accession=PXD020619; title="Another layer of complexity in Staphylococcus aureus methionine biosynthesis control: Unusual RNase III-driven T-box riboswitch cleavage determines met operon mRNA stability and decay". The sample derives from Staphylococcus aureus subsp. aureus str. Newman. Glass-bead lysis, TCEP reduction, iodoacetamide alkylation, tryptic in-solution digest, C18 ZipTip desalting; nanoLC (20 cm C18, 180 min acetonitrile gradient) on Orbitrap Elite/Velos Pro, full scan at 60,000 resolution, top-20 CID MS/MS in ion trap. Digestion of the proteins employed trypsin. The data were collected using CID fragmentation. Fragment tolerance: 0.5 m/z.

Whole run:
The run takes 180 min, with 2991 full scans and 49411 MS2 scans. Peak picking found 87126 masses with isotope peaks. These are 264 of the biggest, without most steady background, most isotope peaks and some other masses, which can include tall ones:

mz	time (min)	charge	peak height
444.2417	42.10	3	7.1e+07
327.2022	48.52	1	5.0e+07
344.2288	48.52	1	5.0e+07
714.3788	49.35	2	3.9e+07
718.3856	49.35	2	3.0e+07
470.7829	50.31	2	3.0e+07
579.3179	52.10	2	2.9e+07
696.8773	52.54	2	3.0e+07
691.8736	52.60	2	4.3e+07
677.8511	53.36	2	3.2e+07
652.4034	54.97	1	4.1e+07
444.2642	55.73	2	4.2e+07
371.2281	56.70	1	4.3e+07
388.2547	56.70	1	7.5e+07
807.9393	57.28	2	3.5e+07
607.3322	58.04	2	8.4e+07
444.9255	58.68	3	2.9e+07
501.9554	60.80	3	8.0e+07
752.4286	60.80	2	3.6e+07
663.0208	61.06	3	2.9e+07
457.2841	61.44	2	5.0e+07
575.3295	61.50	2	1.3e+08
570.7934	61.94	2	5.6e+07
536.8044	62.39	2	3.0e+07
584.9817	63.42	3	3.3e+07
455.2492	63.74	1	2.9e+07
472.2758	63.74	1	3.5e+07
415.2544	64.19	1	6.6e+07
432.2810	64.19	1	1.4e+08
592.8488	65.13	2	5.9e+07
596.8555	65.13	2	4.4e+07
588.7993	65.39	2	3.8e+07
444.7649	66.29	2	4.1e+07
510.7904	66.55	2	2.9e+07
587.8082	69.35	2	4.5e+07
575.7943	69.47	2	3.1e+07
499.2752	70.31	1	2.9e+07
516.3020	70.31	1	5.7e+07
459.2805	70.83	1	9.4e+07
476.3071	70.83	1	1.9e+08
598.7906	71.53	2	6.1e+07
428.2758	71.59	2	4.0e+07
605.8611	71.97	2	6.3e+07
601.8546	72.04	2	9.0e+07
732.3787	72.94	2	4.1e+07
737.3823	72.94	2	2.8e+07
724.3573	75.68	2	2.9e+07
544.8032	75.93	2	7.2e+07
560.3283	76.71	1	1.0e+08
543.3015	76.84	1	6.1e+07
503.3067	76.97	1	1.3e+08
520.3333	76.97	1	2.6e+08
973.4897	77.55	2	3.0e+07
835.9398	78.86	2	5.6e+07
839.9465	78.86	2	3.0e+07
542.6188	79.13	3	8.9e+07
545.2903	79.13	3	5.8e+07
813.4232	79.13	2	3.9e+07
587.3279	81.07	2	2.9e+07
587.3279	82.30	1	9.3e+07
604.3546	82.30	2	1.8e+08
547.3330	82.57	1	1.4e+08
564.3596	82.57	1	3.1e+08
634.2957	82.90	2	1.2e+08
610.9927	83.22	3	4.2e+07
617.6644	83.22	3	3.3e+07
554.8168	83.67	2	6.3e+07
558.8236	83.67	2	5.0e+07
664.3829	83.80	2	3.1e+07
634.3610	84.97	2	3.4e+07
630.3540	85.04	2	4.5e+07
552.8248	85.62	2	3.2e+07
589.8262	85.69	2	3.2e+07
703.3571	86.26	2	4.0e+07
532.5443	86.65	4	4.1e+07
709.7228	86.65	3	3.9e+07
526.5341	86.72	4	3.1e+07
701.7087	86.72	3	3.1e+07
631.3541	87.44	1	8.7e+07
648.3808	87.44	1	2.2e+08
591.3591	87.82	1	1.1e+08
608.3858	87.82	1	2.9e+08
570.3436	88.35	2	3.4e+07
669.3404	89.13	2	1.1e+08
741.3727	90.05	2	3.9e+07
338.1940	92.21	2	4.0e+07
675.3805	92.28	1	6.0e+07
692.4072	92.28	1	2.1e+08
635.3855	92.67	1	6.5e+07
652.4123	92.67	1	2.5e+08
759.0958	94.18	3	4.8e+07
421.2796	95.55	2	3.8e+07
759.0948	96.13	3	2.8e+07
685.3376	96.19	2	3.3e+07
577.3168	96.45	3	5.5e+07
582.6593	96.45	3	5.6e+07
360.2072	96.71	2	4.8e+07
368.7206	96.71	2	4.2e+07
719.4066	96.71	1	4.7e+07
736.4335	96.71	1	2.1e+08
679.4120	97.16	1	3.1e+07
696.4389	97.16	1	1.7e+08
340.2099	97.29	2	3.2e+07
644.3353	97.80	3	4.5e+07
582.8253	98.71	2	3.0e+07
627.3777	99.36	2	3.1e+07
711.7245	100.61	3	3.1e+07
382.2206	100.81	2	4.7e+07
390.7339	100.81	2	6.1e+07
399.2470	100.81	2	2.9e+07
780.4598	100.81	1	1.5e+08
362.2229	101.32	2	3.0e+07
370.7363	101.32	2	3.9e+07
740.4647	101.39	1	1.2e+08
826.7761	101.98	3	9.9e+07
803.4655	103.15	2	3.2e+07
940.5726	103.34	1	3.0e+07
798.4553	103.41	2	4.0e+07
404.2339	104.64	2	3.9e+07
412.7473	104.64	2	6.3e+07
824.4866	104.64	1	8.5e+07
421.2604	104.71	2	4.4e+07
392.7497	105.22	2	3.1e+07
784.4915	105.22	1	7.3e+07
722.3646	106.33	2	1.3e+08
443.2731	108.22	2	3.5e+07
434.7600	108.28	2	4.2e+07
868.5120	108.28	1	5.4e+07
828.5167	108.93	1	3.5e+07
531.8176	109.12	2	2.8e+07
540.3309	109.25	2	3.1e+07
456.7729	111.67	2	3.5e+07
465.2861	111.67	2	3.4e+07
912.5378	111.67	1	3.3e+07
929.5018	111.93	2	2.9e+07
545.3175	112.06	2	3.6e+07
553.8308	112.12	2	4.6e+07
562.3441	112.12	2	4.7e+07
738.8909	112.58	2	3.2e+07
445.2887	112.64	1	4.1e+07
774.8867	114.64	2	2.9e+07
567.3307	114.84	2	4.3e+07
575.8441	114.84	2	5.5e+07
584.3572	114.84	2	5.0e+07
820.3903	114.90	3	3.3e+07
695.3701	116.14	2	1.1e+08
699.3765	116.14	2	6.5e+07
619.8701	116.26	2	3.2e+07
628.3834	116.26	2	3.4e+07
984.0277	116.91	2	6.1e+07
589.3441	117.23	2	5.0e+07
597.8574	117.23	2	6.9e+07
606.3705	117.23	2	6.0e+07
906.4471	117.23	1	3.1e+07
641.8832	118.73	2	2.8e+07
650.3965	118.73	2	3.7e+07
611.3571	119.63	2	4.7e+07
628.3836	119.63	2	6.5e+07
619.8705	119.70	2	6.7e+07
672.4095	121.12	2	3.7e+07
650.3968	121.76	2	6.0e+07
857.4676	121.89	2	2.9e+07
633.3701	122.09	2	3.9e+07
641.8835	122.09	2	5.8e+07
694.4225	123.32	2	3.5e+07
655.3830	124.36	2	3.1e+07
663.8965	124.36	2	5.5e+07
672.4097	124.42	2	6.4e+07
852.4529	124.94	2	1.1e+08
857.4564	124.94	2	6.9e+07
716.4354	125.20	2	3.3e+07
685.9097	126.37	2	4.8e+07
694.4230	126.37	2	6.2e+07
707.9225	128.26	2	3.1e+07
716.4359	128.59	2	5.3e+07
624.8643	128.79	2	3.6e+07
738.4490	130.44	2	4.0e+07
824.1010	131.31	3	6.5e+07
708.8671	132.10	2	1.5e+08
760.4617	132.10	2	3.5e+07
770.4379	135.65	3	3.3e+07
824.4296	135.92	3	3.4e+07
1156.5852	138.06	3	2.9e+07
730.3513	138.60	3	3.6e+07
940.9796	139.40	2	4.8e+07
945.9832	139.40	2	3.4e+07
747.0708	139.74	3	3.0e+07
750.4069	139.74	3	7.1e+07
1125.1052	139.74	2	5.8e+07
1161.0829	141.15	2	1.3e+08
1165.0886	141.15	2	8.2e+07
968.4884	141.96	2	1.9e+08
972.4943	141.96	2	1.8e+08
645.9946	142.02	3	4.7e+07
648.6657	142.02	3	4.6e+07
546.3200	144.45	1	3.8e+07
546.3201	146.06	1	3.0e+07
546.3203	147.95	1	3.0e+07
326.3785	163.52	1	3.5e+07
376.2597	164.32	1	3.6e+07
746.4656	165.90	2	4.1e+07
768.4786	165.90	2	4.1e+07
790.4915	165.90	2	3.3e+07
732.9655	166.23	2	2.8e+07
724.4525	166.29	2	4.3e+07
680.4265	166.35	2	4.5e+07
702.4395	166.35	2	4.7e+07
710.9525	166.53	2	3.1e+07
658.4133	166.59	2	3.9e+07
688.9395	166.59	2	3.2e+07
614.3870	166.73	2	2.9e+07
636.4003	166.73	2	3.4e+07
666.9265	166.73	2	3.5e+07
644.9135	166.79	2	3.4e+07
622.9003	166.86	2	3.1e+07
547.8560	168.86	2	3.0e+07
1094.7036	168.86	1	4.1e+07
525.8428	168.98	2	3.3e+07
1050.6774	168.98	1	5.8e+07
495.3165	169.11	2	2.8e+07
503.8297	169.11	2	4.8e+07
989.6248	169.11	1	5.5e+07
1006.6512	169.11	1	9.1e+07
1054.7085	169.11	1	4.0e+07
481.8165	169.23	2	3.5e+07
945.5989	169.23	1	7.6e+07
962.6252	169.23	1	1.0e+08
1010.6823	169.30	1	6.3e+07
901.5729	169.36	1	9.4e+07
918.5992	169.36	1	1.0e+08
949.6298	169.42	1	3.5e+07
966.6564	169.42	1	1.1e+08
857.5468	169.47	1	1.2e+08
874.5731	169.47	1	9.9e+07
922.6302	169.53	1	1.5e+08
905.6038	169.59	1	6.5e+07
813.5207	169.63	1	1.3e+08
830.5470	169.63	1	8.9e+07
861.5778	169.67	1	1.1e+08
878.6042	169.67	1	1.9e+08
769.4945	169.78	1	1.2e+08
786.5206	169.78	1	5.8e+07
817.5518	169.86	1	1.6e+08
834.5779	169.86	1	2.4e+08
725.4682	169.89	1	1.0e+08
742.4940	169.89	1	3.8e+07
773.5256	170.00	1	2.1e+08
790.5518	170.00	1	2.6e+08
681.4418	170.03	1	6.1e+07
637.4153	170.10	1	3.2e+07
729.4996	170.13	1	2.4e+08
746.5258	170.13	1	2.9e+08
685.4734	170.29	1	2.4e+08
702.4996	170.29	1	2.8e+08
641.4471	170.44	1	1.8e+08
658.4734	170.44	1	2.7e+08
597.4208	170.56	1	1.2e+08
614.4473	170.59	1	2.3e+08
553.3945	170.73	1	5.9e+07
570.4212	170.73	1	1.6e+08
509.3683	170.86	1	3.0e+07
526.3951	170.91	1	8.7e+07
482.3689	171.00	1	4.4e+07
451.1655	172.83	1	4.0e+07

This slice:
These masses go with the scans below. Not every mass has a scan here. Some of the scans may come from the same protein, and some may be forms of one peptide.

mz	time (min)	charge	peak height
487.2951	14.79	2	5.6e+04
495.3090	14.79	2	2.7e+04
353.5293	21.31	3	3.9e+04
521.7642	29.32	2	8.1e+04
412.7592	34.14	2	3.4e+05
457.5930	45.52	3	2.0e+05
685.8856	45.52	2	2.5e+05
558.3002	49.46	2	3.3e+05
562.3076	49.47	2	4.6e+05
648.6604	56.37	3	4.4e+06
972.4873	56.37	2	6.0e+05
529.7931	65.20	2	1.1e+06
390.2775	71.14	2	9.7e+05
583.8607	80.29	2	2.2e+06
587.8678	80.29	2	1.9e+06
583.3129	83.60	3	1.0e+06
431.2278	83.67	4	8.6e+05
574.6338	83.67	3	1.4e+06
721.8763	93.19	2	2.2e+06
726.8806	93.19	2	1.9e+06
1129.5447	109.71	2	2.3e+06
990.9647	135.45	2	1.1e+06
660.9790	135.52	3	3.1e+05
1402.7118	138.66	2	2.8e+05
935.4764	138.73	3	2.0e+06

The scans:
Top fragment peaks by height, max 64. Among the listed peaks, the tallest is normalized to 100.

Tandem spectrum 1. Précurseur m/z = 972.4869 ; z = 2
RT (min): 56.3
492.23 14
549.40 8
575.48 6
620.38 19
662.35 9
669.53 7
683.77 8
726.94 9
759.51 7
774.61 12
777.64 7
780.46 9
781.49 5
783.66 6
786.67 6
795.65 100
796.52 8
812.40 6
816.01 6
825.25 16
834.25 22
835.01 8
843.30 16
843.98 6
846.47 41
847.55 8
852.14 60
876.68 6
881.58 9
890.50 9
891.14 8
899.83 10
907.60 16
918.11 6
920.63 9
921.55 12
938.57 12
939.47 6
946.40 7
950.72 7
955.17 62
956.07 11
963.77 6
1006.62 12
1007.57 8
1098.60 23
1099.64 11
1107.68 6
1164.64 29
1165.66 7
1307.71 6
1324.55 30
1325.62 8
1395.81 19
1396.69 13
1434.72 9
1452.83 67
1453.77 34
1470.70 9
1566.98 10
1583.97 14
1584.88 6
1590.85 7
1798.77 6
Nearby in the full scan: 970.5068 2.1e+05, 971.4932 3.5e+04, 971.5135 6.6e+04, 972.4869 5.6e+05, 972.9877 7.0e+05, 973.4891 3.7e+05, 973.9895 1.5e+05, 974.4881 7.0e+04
Fragment assignments:
* 492.23 = b(4)
* 549.40 = b(5)
* 575.48 = y(5)
* 620.38 = b(6)
* 662.35 = y(6)
* 726.94 = y(14)^2+ or b(14)-18^2+
* 780.46 = b(7)
* 781.49 = b(7) isotope
* 786.67 = y(15)-18^2+
* 795.65 = y(15)^2+
* 843.30 = b(16)^2+ or y(16)-18^2+
* 846.47 = y(8)
* 847.55 = y(8) isotope
* 852.14 = y(16)^2+
* 899.83 = b(17)^2+
* 920.63 = b(9)-18
* 921.55 = b(9)-17
* 938.57 = b(9)
* 939.47 = b(9) isotope
* 963.77 = p-18^2+
* 1006.62 = y(9)
* 1007.57 = y(9) isotope
* 1098.60 = b(10)
* 1099.64 = b(10) isotope
* 1107.68 = y(10)
* 1164.64 = y(11)
* 1165.66 = y(11) isotope
* 1307.71 = y(12)-17
* 1324.55 = y(12)
* 1325.62 = y(12) isotope
* 1395.81 = y(13)
* 1396.69 = y(13) isotope
* 1434.72 = y(14)-18
* 1452.83 = y(14)
* 1453.77 = y(14) isotope
* 1470.70 = b(14)
* 1583.97 = b(15)
* 1584.88 = b(15) isotope
Best match: LQLHGAC[+57.0215]GTC[+57.0215]PSSTITLK (confidence 99%)

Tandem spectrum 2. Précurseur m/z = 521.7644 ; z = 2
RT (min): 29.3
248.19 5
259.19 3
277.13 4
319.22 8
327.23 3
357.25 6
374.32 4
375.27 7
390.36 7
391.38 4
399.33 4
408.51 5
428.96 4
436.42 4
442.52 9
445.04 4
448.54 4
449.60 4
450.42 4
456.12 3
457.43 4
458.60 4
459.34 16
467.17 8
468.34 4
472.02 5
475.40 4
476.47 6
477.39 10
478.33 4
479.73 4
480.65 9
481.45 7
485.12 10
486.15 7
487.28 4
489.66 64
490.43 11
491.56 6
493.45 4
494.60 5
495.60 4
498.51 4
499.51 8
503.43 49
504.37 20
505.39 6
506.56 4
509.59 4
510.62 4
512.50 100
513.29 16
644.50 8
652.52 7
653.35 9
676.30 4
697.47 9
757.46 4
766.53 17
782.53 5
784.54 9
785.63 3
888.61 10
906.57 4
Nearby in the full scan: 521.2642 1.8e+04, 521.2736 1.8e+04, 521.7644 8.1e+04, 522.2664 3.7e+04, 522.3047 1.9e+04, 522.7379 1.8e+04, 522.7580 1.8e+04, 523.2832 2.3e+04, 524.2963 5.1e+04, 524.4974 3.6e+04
Fragment assignments:
* 259.19 = b(2)-18
* 277.13 = b(2)
* 390.36 = y(3)
* 512.50 = p-18^2+
* 652.52 = y(5)
* 653.35 = b(5)
* 766.53 = y(6)
* 888.61 = b(7)
Best match: M[+15.9949]ENFDK[+8.0142]VK[+8.0142] (confidence 99%)

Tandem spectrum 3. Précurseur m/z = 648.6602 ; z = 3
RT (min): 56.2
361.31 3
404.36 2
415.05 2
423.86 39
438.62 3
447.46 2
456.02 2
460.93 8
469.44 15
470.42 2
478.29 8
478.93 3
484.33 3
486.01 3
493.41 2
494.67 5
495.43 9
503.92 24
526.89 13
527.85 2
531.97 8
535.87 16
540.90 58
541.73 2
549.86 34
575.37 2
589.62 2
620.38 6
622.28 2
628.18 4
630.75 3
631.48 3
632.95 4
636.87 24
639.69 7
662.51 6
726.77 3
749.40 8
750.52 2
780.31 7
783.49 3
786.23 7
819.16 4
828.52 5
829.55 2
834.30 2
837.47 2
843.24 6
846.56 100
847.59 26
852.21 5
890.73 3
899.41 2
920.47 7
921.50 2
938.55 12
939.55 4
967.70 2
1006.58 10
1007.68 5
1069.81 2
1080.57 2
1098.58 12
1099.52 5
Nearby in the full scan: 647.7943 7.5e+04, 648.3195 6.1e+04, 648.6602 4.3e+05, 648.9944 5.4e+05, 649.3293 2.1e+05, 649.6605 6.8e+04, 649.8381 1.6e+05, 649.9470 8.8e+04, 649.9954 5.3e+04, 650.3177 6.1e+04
Same neutral mass as scan 1, at another charge and at about the same time. The peaks in common include that scan's b(6), b(9), b(10), y(5), y(6), y(8), y(9) and y(16)^2+.
Fragment assignments:
* 361.31 = y(3)
* 423.86 = y(8)^2+
* 460.93 = b(9)-18^2+
* 503.92 = y(9)^2+
* 540.90 = b(10)-18^2+
* 549.86 = b(10)^2+
* 575.37 = y(5)
* 620.38 = b(6)
* 662.51 = y(6)
* 749.40 = y(7)
* 750.52 = y(7) isotope
* 828.52 = y(8)-18
* 829.55 = y(8)-18 isotope
* 837.47 = b(8)
* 846.56 = y(8)
* 847.59 = y(8) isotope
* 852.21 = y(16)^2+
* 920.47 = b(9)-18
* 938.55 = b(9)
* 939.55 = b(9) isotope
* 1006.58 = y(9)
* 1007.68 = y(9) isotope
* 1098.58 = b(10)
* 1099.52 = b(10) isotope
Best match: LQLHGAC[+57.0215]GTC[+57.0215]PSSTITLK (confidence 99%)

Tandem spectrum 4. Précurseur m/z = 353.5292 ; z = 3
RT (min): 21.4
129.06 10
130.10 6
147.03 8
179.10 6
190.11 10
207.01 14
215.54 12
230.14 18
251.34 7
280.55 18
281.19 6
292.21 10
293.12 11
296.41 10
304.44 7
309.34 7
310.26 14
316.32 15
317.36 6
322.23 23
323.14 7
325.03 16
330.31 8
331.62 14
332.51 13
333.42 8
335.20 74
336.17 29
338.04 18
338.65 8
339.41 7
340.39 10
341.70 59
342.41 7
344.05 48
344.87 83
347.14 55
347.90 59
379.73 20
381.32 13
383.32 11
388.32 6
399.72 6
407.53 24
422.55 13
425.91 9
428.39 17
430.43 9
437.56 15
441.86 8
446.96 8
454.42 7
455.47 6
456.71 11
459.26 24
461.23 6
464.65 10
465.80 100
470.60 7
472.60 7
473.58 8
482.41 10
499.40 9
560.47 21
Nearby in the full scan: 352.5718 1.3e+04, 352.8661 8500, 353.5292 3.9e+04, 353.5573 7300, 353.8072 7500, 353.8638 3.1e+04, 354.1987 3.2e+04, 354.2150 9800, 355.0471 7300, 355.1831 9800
Fragment assignments:
* 322.23 = y(2)
* 330.31 = y(5)^2+
* 347.90 = p-18^3+
* 379.73 = y(6)^2+
* 437.56 = y(7)^2+
* 459.26 = y(3)
* 465.80 = y(8)^2+
* 499.40 = b(5)
* 560.47 = y(4)
Best match: KGDVVTHFR (confidence 99%)

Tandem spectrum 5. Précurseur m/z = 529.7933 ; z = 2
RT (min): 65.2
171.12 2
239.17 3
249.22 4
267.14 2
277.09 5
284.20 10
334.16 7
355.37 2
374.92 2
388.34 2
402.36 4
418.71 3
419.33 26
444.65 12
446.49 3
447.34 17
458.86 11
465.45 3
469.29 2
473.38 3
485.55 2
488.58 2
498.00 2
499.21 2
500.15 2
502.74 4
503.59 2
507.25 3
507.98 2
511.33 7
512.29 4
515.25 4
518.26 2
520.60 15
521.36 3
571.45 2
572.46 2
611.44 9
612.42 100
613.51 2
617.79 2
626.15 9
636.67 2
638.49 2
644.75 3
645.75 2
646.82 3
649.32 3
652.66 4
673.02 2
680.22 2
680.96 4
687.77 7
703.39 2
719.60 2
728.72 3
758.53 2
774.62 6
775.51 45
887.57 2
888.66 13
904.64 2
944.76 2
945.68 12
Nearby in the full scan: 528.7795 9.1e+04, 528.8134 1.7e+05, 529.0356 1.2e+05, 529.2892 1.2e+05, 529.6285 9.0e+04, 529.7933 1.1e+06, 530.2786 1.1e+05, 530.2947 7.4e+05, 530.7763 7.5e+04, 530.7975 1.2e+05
Fragment assignments:
* 284.20 = b(3)
* 388.34 = y(6)^2+
* 419.33 = a(4)
* 444.65 = y(7)^2+
* 447.34 = b(4)
* 473.38 = y(8)^2+
* 515.25 = y(4)
* 520.60 = p-18^2+
* 612.42 = y(5)
* 613.51 = y(5) isotope
* 758.53 = y(6)-17
* 775.51 = y(6)
* 888.66 = y(7)
* 904.64 = b(8)
* 945.68 = y(8)
Best match: LGLYPC[+57.0215]SIK[+8.0142] (confidence 99%)

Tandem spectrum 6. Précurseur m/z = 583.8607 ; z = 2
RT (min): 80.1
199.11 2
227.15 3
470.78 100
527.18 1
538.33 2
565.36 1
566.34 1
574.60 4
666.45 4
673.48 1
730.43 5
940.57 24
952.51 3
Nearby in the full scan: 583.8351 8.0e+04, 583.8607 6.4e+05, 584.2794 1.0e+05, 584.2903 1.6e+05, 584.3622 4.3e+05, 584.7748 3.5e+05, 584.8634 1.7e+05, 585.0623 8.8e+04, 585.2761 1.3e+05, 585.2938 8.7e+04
Fragment assignments:
* 199.11 = a(2)
* 227.15 = b(2)
* 470.78 = y(10)^2+
* 673.48 = y(7)
* 730.43 = y(8)
* 940.57 = y(10)
Best match: IIPLGGVGEIAK (confidence 90%)

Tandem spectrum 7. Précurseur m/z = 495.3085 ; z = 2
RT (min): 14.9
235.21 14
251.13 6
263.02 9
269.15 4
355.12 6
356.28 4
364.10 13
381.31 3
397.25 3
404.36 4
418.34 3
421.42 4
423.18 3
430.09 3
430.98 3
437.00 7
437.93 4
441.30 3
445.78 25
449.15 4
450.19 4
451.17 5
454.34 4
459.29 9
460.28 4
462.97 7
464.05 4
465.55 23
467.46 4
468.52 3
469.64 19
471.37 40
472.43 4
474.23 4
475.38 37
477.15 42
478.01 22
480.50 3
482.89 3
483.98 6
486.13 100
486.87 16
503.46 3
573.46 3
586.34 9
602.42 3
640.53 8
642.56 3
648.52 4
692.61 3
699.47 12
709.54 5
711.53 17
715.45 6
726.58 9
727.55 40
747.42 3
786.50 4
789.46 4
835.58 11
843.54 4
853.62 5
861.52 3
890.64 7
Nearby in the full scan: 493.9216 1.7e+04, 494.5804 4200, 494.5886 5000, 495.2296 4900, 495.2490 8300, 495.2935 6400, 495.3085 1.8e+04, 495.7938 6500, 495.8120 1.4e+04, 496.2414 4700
Fragment assignments:
* 235.21 = a(2)
* 404.36 = y(3)
* 445.78 = y(7)^2+
* 459.29 = a(4)
* 486.13 = p-18^2+
* 503.46 = y(4)
* 586.34 = b(5)
* 640.53 = y(5)
* 699.47 = b(6)
* 709.54 = y(6)-18
* 727.55 = y(6)
* 835.58 = b(7)
* 890.64 = y(7)
Best match: VYSHVLK[+8.0142]K[+8.0142] (confidence 99%)

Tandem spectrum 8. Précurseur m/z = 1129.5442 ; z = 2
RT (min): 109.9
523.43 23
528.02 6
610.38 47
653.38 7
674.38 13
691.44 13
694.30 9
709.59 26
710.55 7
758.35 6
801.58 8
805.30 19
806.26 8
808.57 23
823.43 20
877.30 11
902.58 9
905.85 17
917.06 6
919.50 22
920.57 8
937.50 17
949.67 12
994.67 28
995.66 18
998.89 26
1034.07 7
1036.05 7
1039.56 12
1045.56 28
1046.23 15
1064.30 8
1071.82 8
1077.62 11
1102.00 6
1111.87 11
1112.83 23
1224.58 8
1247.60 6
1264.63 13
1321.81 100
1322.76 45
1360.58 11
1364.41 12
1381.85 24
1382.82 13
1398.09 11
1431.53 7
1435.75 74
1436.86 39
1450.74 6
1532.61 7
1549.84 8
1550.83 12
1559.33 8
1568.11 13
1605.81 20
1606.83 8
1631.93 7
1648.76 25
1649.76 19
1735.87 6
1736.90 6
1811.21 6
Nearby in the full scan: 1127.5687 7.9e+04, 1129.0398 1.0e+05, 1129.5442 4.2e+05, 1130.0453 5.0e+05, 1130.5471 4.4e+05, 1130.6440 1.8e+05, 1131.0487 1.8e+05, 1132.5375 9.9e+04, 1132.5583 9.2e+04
Fragment assignments:
* 523.43 = y(5)
* 610.38 = y(6)
* 653.38 = b(6)
* 691.44 = y(7)-18
* 709.59 = y(7)
* 710.55 = y(7) isotope
* 805.30 = b(8)-18
* 806.26 = b(8)-18 isotope
* 808.57 = y(8)
* 823.43 = b(8)
* 877.30 = y(17)^2+
* 905.85 = y(18)^2+
* 919.50 = b(9)-18
* 937.50 = b(9)
* 994.67 = y(10)
* 995.66 = y(10) isotope
* 998.89 = y(20)^2+
* 1064.30 = y(21)^2+
* 1224.58 = y(12)
* 1247.60 = b(12)-17
* 1264.63 = b(12)
* 1321.81 = y(13)
* 1322.76 = y(13) isotope
* 1435.75 = y(14)
* 1436.86 = y(14) isotope
* 1450.74 = b(14)
* 1532.61 = b(15)-17
* 1549.84 = b(15)
* 1605.81 = y(16)
* 1606.83 = y(16) isotope
* 1631.93 = b(16)-17
* 1648.76 = b(16)
* 1649.76 = b(16) isotope
* 1735.87 = b(17)
* 1736.90 = b(17) isotope
Best match: MMGEGFGINPTEGEVVSPIAGR[+10.0083] (confidence 99%)

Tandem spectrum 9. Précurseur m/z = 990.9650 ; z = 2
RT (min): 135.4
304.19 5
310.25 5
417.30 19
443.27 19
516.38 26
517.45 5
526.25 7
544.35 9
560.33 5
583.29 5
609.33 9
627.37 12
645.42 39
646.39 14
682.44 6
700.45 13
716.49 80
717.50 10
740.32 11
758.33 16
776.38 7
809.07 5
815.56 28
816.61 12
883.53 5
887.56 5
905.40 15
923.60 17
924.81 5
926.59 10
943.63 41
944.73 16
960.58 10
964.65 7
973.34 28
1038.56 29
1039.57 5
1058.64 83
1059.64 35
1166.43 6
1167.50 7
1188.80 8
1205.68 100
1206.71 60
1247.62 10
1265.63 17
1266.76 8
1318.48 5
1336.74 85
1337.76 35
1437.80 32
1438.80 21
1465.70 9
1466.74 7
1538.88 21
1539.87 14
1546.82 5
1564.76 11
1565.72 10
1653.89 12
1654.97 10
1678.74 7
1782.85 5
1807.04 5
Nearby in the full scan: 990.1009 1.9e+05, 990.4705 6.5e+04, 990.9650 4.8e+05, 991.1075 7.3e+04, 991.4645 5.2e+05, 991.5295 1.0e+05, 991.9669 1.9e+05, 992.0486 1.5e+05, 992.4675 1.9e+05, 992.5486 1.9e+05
Fragment assignments:
* 304.19 = y(2)
* 310.25 = b(3)-18
* 417.30 = y(3)
* 443.27 = b(4)
* 516.38 = y(4)
* 517.45 = y(4) isotope
* 526.25 = b(5)-18
* 544.35 = b(5)
* 627.37 = b(6)-18
* 645.42 = y(5)
* 646.39 = y(5) isotope
* 716.49 = y(6)
* 717.50 = y(6) isotope
* 758.33 = b(7)-18
* 776.38 = b(7)
* 815.56 = y(7)
* 816.61 = y(7) isotope
* 905.40 = b(8)-18
* 923.60 = b(8)
* 926.59 = y(8)-17
* 943.63 = y(8)
* 944.73 = y(8) isotope
* 1038.56 = b(9)
* 1039.57 = b(9) isotope
* 1058.64 = y(9)
* 1059.64 = y(9) isotope
* 1166.43 = b(10)
* 1205.68 = y(10)
* 1206.71 = y(10) isotope
* 1247.62 = b(11)-18
* 1265.63 = b(11)
* 1266.76 = b(11) isotope
* 1336.74 = y(11)
* 1337.76 = y(11) isotope
* 1437.80 = y(12)
* 1438.80 = y(12) isotope
* 1465.70 = b(13)
* 1466.74 = b(13) isotope
* 1538.88 = y(13)
* 1539.87 = y(13) isotope
* 1546.82 = b(14)-18
* 1564.76 = b(14)
* 1565.72 = b(14) isotope
* 1653.89 = y(14)
* 1654.97 = y(14) isotope
* 1782.85 = y(15)
* 1807.04 = b(16)
Best match: PTEDTTMFDQVAEVIER (confidence 99%)

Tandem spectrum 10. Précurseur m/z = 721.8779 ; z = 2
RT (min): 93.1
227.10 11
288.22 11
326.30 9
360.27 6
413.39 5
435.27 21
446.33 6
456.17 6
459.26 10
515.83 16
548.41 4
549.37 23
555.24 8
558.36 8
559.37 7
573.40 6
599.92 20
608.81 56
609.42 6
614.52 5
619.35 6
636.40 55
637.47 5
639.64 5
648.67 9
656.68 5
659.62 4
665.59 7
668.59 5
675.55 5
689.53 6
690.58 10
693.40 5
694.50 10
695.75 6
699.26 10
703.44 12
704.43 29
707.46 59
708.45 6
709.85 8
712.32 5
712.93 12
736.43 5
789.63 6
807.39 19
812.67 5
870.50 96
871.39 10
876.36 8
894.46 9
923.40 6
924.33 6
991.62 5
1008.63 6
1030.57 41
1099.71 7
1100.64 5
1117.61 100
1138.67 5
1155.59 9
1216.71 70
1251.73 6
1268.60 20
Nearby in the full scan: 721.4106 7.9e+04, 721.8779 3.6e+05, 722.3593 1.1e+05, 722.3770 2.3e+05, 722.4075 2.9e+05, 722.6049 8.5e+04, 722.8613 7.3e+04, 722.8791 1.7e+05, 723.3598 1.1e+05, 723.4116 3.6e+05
Fragment assignments:
* 227.10 = b(2)
* 288.22 = y(2)
* 326.30 = b(3)
* 413.39 = b(4)
* 435.27 = y(3)
* 515.83 = y(8)^2+
* 549.37 = y(4)
* 573.40 = b(5)
* 599.92 = y(10)-18^2+
* 608.81 = y(10)^2+
* 619.35 = y(5)-17
* 636.40 = y(5)
* 637.47 = y(5) isotope
* 665.59 = y(11)^2+
* 689.53 = y(6)-18
* 707.46 = y(6)
* 712.93 = p-18^2+
* 736.43 = b(6)
* 807.39 = b(7)
* 870.50 = y(7)
* 871.39 = y(7) isotope
* 894.46 = b(8)
* 991.62 = b(9)-17
* 1008.63 = b(9)
* 1030.57 = y(8)
* 1117.61 = y(9)
* 1138.67 = b(10)-17
* 1155.59 = b(10)
* 1216.71 = y(10)
* 1251.73 = b(11)-17
* 1268.60 = b(11)
Best match: LIVSC[+57.0215]YASNFIR (confidence 99%)

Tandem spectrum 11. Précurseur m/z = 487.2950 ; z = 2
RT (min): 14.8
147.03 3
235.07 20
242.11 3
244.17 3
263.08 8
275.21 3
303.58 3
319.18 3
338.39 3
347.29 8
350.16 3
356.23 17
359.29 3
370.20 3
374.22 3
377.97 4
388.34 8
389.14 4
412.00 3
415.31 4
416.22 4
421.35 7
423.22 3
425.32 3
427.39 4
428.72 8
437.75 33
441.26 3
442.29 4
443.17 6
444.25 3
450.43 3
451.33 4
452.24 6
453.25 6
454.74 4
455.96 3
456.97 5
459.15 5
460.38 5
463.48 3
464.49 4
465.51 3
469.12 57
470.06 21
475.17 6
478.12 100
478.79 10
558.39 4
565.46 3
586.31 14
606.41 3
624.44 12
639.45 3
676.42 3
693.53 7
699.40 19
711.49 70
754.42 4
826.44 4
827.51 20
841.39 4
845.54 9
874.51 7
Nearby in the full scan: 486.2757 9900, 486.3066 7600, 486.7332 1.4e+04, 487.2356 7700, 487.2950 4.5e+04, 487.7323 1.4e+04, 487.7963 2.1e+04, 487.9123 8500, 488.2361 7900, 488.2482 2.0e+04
Compared with scan 7, the neutral mass is about 16.03 Da lighter. Recurring here: scan 7's b(5) and b(6). Moved by the same mass, divided by the ion's charge: scan 7's y(3) to 388.34, y(5) to 624.44, y(6) to 711.49, y(7) to 874.51, y(7)^2+ to 437.75.
Fragment assignments:
* 235.07 = a(2)
* 263.08 = b(2)
* 275.21 = y(2)
* 350.16 = b(3)
* 356.23 = y(6)^2+
* 388.34 = y(3)
* 437.75 = y(7)^2+
* 478.12 = p-18^2+
* 586.31 = b(5)
* 624.44 = y(5)
* 693.53 = y(6)-18
* 699.40 = b(6)
* 711.49 = y(6)
* 827.51 = b(7)
* 874.51 = y(7)
Best match: VYSHVLKK (confidence 99%)

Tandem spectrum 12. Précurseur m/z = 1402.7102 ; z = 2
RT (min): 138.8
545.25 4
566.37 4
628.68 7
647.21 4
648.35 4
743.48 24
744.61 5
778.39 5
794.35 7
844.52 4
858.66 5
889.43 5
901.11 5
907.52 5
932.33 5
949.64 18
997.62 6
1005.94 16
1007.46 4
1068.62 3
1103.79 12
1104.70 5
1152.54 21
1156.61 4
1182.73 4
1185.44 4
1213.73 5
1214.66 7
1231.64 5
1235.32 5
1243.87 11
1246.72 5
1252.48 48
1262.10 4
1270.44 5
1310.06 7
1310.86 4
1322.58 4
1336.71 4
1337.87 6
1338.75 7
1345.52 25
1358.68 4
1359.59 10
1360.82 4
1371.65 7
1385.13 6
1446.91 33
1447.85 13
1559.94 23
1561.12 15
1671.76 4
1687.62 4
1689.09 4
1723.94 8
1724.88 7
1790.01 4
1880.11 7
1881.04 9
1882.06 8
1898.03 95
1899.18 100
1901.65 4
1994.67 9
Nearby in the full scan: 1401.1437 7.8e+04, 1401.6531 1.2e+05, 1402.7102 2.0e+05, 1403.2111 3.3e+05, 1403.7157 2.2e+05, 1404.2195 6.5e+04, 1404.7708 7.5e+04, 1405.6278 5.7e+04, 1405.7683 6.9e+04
Fragment assignments:
* 628.68 = y(5)
* 647.21 = b(6)-18
* 743.48 = y(6)
* 744.61 = y(6) isotope
* 794.35 = b(7)
* 844.52 = y(14)^2+
* 858.66 = y(7)
* 889.43 = b(8)-18
* 901.11 = y(15)^2+
* 907.52 = b(8)
* 949.64 = y(16)^2+
* 1005.94 = y(17)^2+
* 1103.79 = y(9)
* 1104.70 = y(9) isotope
* 1152.54 = y(19)^2+
* 1213.73 = y(10)-18
* 1214.66 = y(10)-17
* 1231.64 = y(10)
* 1252.48 = y(21)^2+
* 1345.52 = y(23)^2+
* 1358.68 = b(12)
* 1359.59 = y(11)
* 1446.91 = y(12)
* 1447.85 = y(12) isotope
* 1559.94 = y(13)
* 1561.12 = y(13) isotope
* 1880.11 = y(16)-18
* 1881.04 = y(16)-17
* 1882.06 = y(16)-17 isotope
* 1898.03 = y(16)
* 1899.18 = y(16) isotope
Best match: DADSLYEIPLQLSQQNMDDIVIKR (confidence 99%)

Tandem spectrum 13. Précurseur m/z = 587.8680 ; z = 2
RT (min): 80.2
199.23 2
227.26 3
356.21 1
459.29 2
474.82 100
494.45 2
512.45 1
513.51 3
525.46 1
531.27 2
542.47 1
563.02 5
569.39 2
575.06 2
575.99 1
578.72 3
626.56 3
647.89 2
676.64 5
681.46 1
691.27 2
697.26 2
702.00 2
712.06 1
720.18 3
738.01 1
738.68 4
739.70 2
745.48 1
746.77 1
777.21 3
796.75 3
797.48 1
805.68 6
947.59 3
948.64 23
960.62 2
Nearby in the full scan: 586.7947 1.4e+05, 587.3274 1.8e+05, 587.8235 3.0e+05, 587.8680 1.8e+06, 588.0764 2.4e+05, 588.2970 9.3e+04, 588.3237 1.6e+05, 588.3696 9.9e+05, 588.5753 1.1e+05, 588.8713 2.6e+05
Against scan 6, the neutral mass is about 8.01 Da heavier. The peaks in common include that scan's b(2). Shifted by that mass, divided by the ion's charge: scan 6's y(8) to 738.68, y(10) to 948.64, y(10)^2+ to 474.82.
Fragment assignments:
* 199.23 = a(2)
* 227.26 = b(2)
* 474.82 = y(10)^2+
* 531.27 = y(11)^2+
* 738.68 = y(8)
* 739.70 = y(8) isotope
* 948.64 = y(10)
Best match: IIPLGGVGEIAK[+8.0142] (confidence 80%)

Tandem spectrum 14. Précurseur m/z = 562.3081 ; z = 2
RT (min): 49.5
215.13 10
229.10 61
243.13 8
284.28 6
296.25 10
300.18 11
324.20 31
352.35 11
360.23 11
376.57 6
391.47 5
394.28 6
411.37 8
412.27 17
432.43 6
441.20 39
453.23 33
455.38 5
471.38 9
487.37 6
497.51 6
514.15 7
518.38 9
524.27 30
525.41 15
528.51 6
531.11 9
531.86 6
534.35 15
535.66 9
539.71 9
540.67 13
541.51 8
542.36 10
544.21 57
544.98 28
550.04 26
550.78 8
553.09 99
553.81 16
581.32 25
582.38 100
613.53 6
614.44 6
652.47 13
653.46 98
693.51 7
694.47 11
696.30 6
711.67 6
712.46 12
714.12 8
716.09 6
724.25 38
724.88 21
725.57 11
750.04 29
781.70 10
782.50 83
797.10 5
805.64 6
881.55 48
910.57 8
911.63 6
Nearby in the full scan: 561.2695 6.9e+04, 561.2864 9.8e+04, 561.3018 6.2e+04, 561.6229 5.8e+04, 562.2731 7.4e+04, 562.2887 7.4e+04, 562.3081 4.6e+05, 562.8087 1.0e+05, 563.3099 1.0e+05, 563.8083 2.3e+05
Fragment assignments:
* 215.13 = a(2)
* 243.13 = b(2)
* 284.28 = y(2)
* 324.20 = b(3)-18
* 394.28 = y(3)-18
* 412.27 = y(3)
* 441.20 = y(8)^2+
* 453.23 = b(4)-18
* 471.38 = b(4)
* 525.41 = y(4)
* 542.36 = b(5)
* 553.09 = p-18^2+
* 581.32 = b(6)-18
* 582.38 = y(5)
* 653.46 = y(6)
* 694.47 = b(7)-18
* 712.46 = b(7)
* 782.50 = y(7)
* 881.55 = y(8)
Best match: EIVEAGLQEK[+8.0142] (confidence 99%)

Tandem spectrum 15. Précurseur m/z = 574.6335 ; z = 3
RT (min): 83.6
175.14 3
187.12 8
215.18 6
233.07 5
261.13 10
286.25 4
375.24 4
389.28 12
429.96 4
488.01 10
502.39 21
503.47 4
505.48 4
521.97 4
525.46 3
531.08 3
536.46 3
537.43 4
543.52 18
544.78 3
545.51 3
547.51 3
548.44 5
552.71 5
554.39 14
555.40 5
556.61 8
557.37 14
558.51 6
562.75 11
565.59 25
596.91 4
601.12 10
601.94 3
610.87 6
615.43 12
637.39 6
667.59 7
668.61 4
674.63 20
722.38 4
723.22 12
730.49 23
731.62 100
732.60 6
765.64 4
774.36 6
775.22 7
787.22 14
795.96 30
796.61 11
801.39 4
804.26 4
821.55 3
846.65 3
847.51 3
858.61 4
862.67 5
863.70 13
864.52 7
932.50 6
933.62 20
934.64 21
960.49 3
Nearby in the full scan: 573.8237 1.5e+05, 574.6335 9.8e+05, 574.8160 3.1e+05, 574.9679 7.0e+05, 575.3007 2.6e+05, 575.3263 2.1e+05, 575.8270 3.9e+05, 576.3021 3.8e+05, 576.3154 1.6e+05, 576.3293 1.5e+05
Fragment assignments:
* 175.14 = y(1)
* 233.07 = a(2)
* 261.13 = b(2)
* 375.24 = b(3)
* 389.28 = y(3)
* 429.96 = y(7)^2+
* 488.01 = b(8)-18^2+ or y(12)^3+
* 502.39 = y(4)
* 503.47 = y(4) isotope
* 543.52 = y(9)^2+
* 554.39 = b(9)^2+
* 601.12 = y(10)^2+
* 610.87 = b(10)^2+
* 615.43 = y(5)
* 637.39 = b(5)
* 667.59 = b(11)^2+
* 674.63 = y(11)^2+
* 730.49 = y(6)
* 731.62 = y(12)^2+
* 787.22 = y(13)-18^2+
* 795.96 = y(13)^2+
* 858.61 = y(7)
Best match: MENFDKVKDIIVDR (confidence 99%)

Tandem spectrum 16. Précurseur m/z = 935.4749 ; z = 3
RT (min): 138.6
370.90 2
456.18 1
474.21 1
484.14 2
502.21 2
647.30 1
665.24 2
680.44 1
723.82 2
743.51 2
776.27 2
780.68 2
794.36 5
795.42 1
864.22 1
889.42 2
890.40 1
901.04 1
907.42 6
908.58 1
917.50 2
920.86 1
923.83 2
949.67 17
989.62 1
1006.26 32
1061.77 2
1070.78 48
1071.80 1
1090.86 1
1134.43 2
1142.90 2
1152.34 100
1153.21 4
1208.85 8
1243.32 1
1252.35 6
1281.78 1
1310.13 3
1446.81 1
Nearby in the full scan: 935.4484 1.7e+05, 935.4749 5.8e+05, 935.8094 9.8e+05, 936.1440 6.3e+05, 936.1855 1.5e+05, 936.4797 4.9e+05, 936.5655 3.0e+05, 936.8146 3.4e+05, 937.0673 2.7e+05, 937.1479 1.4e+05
The same neutral mass as scan 12, at another charge and at about the same time. The peaks in common include scan 12's b(7), b(8), y(16)^2+, y(17)^2+, y(19)^2+ and y(21)^2+.
Fragment assignments:
* 484.14 = b(5)-18
* 794.36 = b(7)
* 795.42 = b(7) isotope
* 907.42 = b(8)
* 908.58 = b(8) isotope
* 949.67 = y(16)^2+
* 1006.26 = y(17)^2+
* 1070.78 = y(18)^2+
* 1152.34 = y(19)^2+
* 1208.85 = y(20)^2+
* 1252.35 = y(21)^2+
* 1310.13 = y(22)^2+
Best match: DADSLYEIPLQLSQQNMDDIVIKR (confidence 99%)

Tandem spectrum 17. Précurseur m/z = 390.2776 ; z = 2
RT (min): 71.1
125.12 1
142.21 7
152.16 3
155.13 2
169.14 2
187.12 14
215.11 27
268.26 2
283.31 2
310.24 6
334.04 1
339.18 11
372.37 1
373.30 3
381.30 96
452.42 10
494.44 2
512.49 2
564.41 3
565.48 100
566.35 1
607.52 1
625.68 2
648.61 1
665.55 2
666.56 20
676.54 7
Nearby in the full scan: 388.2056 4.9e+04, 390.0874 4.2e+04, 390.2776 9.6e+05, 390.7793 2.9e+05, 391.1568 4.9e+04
Fragment assignments:
* 155.13 = y(1)
* 187.12 = a(2)
* 215.11 = b(2)
* 268.26 = y(2)
* 310.24 = b(3)-18
* 452.42 = y(4)
* 494.44 = b(5)-18
* 512.49 = b(5)
* 565.48 = y(5)
* 566.35 = y(5) isotope
* 607.52 = b(6)-18
* 625.68 = b(6)
* 666.56 = y(6)
Best match: LTIALIK[+8.0142] (confidence 99%)

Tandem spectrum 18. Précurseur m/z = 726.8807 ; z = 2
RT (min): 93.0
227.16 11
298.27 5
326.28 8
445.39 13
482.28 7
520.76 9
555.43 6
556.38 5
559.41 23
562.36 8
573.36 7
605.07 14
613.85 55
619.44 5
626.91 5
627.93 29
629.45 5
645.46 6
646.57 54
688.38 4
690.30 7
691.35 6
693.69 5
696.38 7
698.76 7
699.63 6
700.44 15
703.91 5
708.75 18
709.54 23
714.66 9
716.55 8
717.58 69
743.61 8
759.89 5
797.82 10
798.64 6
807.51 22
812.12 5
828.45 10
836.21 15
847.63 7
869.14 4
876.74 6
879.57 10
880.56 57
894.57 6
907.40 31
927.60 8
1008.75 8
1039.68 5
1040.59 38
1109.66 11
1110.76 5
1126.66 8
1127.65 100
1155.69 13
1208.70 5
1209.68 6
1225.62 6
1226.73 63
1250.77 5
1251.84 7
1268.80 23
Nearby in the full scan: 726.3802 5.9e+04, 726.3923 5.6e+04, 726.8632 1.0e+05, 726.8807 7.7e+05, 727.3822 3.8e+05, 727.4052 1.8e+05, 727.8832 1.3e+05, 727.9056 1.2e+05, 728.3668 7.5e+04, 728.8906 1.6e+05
Relative to scan 10, the neutral mass is about 10.01 Da heavier. Shared peaks include that scan's b(2), b(3), b(5), b(7), b(8), b(10) and b(11). Shifted by that mass: that scan's y(3) to 445.39, y(4) to 559.41, y(5) to 646.57, y(6) to 717.58, y(7) to 880.56.
Fragment assignments:
* 227.16 = b(2)
* 326.28 = b(3)
* 445.39 = y(3)
* 520.76 = y(8)^2+
* 555.43 = b(5)-18
* 559.41 = y(4)
* 573.36 = b(5)
* 605.07 = y(10)-18^2+
* 613.85 = y(10)^2+
* 629.45 = y(5)-17
* 646.57 = y(5)
* 700.44 = y(6)-17
* 717.58 = y(6)
* 807.51 = b(7)
* 880.56 = y(7)
* 894.57 = b(8)
* 1040.59 = y(8)
* 1109.66 = y(9)-18
* 1110.76 = y(9)-18 isotope
* 1127.65 = y(9)
* 1155.69 = b(10)
* 1208.70 = y(10)-18
* 1209.68 = y(10)-17
* 1226.73 = y(10)
* 1250.77 = b(11)-18
* 1251.84 = b(11)-17
* 1268.80 = b(11)
Best match: LIVSC[+57.0215]YASNFIR[+10.0083] (confidence 99%)

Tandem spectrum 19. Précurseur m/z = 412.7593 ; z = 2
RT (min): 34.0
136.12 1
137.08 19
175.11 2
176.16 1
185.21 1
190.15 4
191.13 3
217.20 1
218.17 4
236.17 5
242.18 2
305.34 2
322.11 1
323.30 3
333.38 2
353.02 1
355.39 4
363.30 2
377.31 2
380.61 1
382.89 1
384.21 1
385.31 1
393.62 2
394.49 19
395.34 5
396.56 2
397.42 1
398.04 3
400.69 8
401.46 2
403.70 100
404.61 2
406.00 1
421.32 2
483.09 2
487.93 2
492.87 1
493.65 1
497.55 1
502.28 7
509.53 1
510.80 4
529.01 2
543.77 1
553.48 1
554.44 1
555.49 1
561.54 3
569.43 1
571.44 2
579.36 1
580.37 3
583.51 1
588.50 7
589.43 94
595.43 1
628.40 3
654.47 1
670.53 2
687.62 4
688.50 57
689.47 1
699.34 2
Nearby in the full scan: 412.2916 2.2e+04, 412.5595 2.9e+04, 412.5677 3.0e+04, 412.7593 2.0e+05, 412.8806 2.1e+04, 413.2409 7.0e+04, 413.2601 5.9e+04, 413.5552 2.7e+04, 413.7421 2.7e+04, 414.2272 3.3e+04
Fragment assignments:
* 218.17 = b(2)-18
* 236.17 = b(2)
* 323.30 = b(3)
* 355.39 = y(3)
* 403.70 = p-18^2+
* 502.28 = y(4)
* 571.44 = y(5)-18
* 589.43 = y(5)
* 688.50 = y(6)
* 689.47 = y(6) isotope
Best match: K[+8.0142]VSFLGR[+10.0083] (confidence 99%)

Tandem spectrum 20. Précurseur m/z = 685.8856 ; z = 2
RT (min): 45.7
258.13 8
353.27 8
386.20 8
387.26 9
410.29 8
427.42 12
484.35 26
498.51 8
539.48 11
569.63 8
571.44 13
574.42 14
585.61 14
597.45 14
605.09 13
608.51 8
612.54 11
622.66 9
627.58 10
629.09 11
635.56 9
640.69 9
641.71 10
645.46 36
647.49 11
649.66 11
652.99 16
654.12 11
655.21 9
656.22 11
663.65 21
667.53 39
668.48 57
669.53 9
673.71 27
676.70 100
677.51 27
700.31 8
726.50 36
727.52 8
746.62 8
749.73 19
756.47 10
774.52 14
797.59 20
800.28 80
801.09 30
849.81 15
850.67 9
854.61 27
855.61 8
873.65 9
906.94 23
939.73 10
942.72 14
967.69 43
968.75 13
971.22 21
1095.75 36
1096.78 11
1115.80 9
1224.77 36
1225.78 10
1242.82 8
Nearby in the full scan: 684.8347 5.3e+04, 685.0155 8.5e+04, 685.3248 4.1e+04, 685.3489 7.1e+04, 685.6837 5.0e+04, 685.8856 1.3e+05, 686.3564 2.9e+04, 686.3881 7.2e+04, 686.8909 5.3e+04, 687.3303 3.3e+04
Fragment assignments:
* 387.26 = y(3)-17
* 498.51 = b(4)
* 569.63 = a(5)
* 574.42 = y(5)
* 597.45 = b(5)
* 645.46 = y(6)
* 676.70 = p-18^2+
* 726.50 = b(6)
* 727.52 = b(6) isotope
* 756.47 = y(7)-18
* 774.52 = y(7)
* 797.59 = b(7)
* 854.61 = b(8)
* 855.61 = b(8) isotope
* 873.65 = y(8)
* 967.69 = b(9)
* 968.75 = b(9) isotope
* 1095.75 = b(10)
* 1096.78 = b(10) isotope
* 1115.80 = y(10)
* 1224.77 = b(11)
* 1225.78 = b(11) isotope
Best match: VREIVEAGLQEK (confidence 99%)

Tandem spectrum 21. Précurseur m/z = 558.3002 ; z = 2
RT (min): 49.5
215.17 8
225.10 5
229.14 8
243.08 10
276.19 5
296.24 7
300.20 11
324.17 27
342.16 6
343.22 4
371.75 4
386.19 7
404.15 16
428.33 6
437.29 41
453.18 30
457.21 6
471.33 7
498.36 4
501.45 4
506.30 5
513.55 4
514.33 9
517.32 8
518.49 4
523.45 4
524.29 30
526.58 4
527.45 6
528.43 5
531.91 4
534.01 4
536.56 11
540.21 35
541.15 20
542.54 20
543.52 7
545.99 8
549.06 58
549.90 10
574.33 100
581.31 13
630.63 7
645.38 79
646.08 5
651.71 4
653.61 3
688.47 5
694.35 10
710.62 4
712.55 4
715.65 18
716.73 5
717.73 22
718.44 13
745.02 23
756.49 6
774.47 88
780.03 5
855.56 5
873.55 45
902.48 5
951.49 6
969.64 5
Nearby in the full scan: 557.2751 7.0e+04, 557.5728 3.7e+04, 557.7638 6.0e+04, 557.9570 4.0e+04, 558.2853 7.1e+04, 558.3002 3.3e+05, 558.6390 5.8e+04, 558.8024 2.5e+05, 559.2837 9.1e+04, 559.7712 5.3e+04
Relative to scan 14, this peptide measures about 8.02 Da lighter. The peaks in common include scan 14's b(2), b(4), b(5) and b(7). Moved by the same mass: that scan's y(2) to 276.19, y(3) to 404.15, y(4) to 517.32, y(5) to 574.33, y(6) to 645.38.
Fragment assignments:
* 215.17 = a(2)
* 225.10 = b(2)-18
* 243.08 = b(2)
* 276.19 = y(2)
* 324.17 = b(3)-18
* 342.16 = b(3)
* 386.19 = y(3)-18
* 404.15 = y(3)
* 437.29 = y(8)^2+
* 453.18 = b(4)-18
* 471.33 = b(4)
* 514.33 = a(5)
* 517.32 = y(4)
* 524.29 = b(5)-18
* 542.54 = b(5)
* 543.52 = b(5) isotope
* 549.06 = p-18^2+
* 574.33 = y(5)
* 581.31 = b(6)-18
* 645.38 = y(6)
* 694.35 = b(7)-18
* 712.55 = b(7)
* 756.49 = y(7)-18
* 774.47 = y(7)
* 855.56 = y(8)-18
* 873.55 = y(8)
* 951.49 = b(9)-18
Best match: EIVEAGLQEK (confidence 99%)

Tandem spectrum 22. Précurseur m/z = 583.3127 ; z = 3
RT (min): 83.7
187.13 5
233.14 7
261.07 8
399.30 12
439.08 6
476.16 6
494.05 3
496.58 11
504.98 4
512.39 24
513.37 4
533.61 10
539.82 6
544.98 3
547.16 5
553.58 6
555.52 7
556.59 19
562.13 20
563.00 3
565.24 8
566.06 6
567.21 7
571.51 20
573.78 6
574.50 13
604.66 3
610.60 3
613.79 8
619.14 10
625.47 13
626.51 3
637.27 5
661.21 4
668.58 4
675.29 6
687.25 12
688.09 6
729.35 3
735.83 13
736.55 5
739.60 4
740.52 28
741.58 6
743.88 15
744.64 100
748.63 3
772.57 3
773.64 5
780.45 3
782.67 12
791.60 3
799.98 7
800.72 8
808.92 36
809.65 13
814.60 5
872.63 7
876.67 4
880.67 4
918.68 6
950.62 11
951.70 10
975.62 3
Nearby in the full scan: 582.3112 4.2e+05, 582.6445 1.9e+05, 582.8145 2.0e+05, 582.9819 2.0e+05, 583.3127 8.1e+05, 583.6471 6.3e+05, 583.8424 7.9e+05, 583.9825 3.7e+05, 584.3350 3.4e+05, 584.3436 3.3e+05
Against scan 15, this peptide measures about 26.04 Da heavier. The peaks in common include scan 15's b(2) and b(5). Moved by the same mass, divided by the ion's charge: that scan's y(9)^2+ to 556.59, y(10)^2+ to 613.79, y(12)^2+ to 744.64, y(13)^2+ to 808.92.
Fragment assignments:
* 233.14 = a(2)
* 261.07 = b(2)
* 399.30 = y(3)
* 504.98 = b(8)^2+
* 512.39 = y(4)
* 513.37 = y(4) isotope
* 556.59 = y(9)^2+
* 613.79 = y(10)^2+
* 619.14 = b(10)^2+
* 625.47 = y(5)
* 626.51 = y(5) isotope
* 637.27 = b(5)
* 740.52 = y(6)
* 741.58 = y(6) isotope
* 744.64 = y(12)^2+
* 782.67 = b(13)^2+
* 808.92 = y(13)^2+
* 872.63 = b(7)
* 876.67 = y(7)
* 975.62 = y(8)
Best match: MENFDK[+8.0142]VK[+8.0142]DIIVDR[+10.0083] (confidence 99%)

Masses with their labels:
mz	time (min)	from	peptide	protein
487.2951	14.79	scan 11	VYSHVLKK	pyrG
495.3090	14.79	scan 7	VYSHVLK[+8.0142]K[+8.0142]	pyrG
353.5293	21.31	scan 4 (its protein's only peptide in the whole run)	KGDVVTHFR	panE (rests on one peptide)
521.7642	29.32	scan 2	M[+15.9949]ENFDK[+8.0142]VK[+8.0142]	acpP
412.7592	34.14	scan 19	K[+8.0142]VSFLGR[+10.0083]	rnj2
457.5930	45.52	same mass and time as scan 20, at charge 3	VREIVEAGLQEK	rnj2
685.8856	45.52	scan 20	VREIVEAGLQEK	rnj2
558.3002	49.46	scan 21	EIVEAGLQEK	rnj2
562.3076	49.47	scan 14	EIVEAGLQEK[+8.0142]	rnj2
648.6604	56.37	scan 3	LQLHGAC[+57.0215]GTC[+57.0215]PSSTITLK	Uncharacterized protein (A0A0H3K7R0)
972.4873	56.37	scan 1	LQLHGAC[+57.0215]GTC[+57.0215]PSSTITLK	Uncharacterized protein (A0A0H3K7R0)
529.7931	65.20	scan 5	LGLYPC[+57.0215]SIK[+8.0142]	pyrG
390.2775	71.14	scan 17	LTIALIK[+8.0142]	rnj2
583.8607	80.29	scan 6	IIPLGGVGEIAK	rnj2
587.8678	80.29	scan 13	IIPLGGVGEIAK[+8.0142] (uncertain)	rnj2, if the peptide is right
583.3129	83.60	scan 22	MENFDK[+8.0142]VK[+8.0142]DIIVDR[+10.0083]	acpP
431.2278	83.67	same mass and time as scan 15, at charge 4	MENFDKVKDIIVDR	acpP
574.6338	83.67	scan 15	MENFDKVKDIIVDR	acpP
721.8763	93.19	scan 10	LIVSC[+57.0215]YASNFIR	rnj2
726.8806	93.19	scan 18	LIVSC[+57.0215]YASNFIR[+10.0083]	rnj2
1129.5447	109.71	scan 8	MMGEGFGINPTEGEVVSPIAGR[+10.0083]	crr
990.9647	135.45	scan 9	PTEDTTMFDQVAEVIER	Uncharacterized protein (A0A0H3K7R0)
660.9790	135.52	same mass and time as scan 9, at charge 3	PTEDTTMFDQVAEVIER	Uncharacterized protein (A0A0H3K7R0)
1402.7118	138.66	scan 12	DADSLYEIPLQLSQQNMDDIVIKR	pyrG
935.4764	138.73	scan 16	DADSLYEIPLQLSQQNMDDIVIKR	pyrG

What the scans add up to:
- Scans 1, 3 and 9: 2 peptides of Uncharacterized protein (NWMN_0807, A0A0H3K7R0). These scans cover residues 2-18 and 42-59 of its 80 residues.
- Scans 2, 15 and 22: 2 peptides of Acyl carrier protein (acpP, A6QGD2). These scans cover residues 1-14 of its 77 residues.
- Scans 5, 7, 11, 12 and 16: 3 peptides of CTP synthase (pyrG, A6QIX1). These scans cover residues 94-101, 241-264 and 434-442 of its 536 residues.
- Scans 6, 10, 14, 17, 18, 19, 20 and 21: 6 peptides of Ribonuclease J 2 (rnj2, Q99UJ7). These scans cover residues 13-24, 101-107, 229-240, 254-260 and 510-521 of its 557 residues. Scan 13 may belong here too.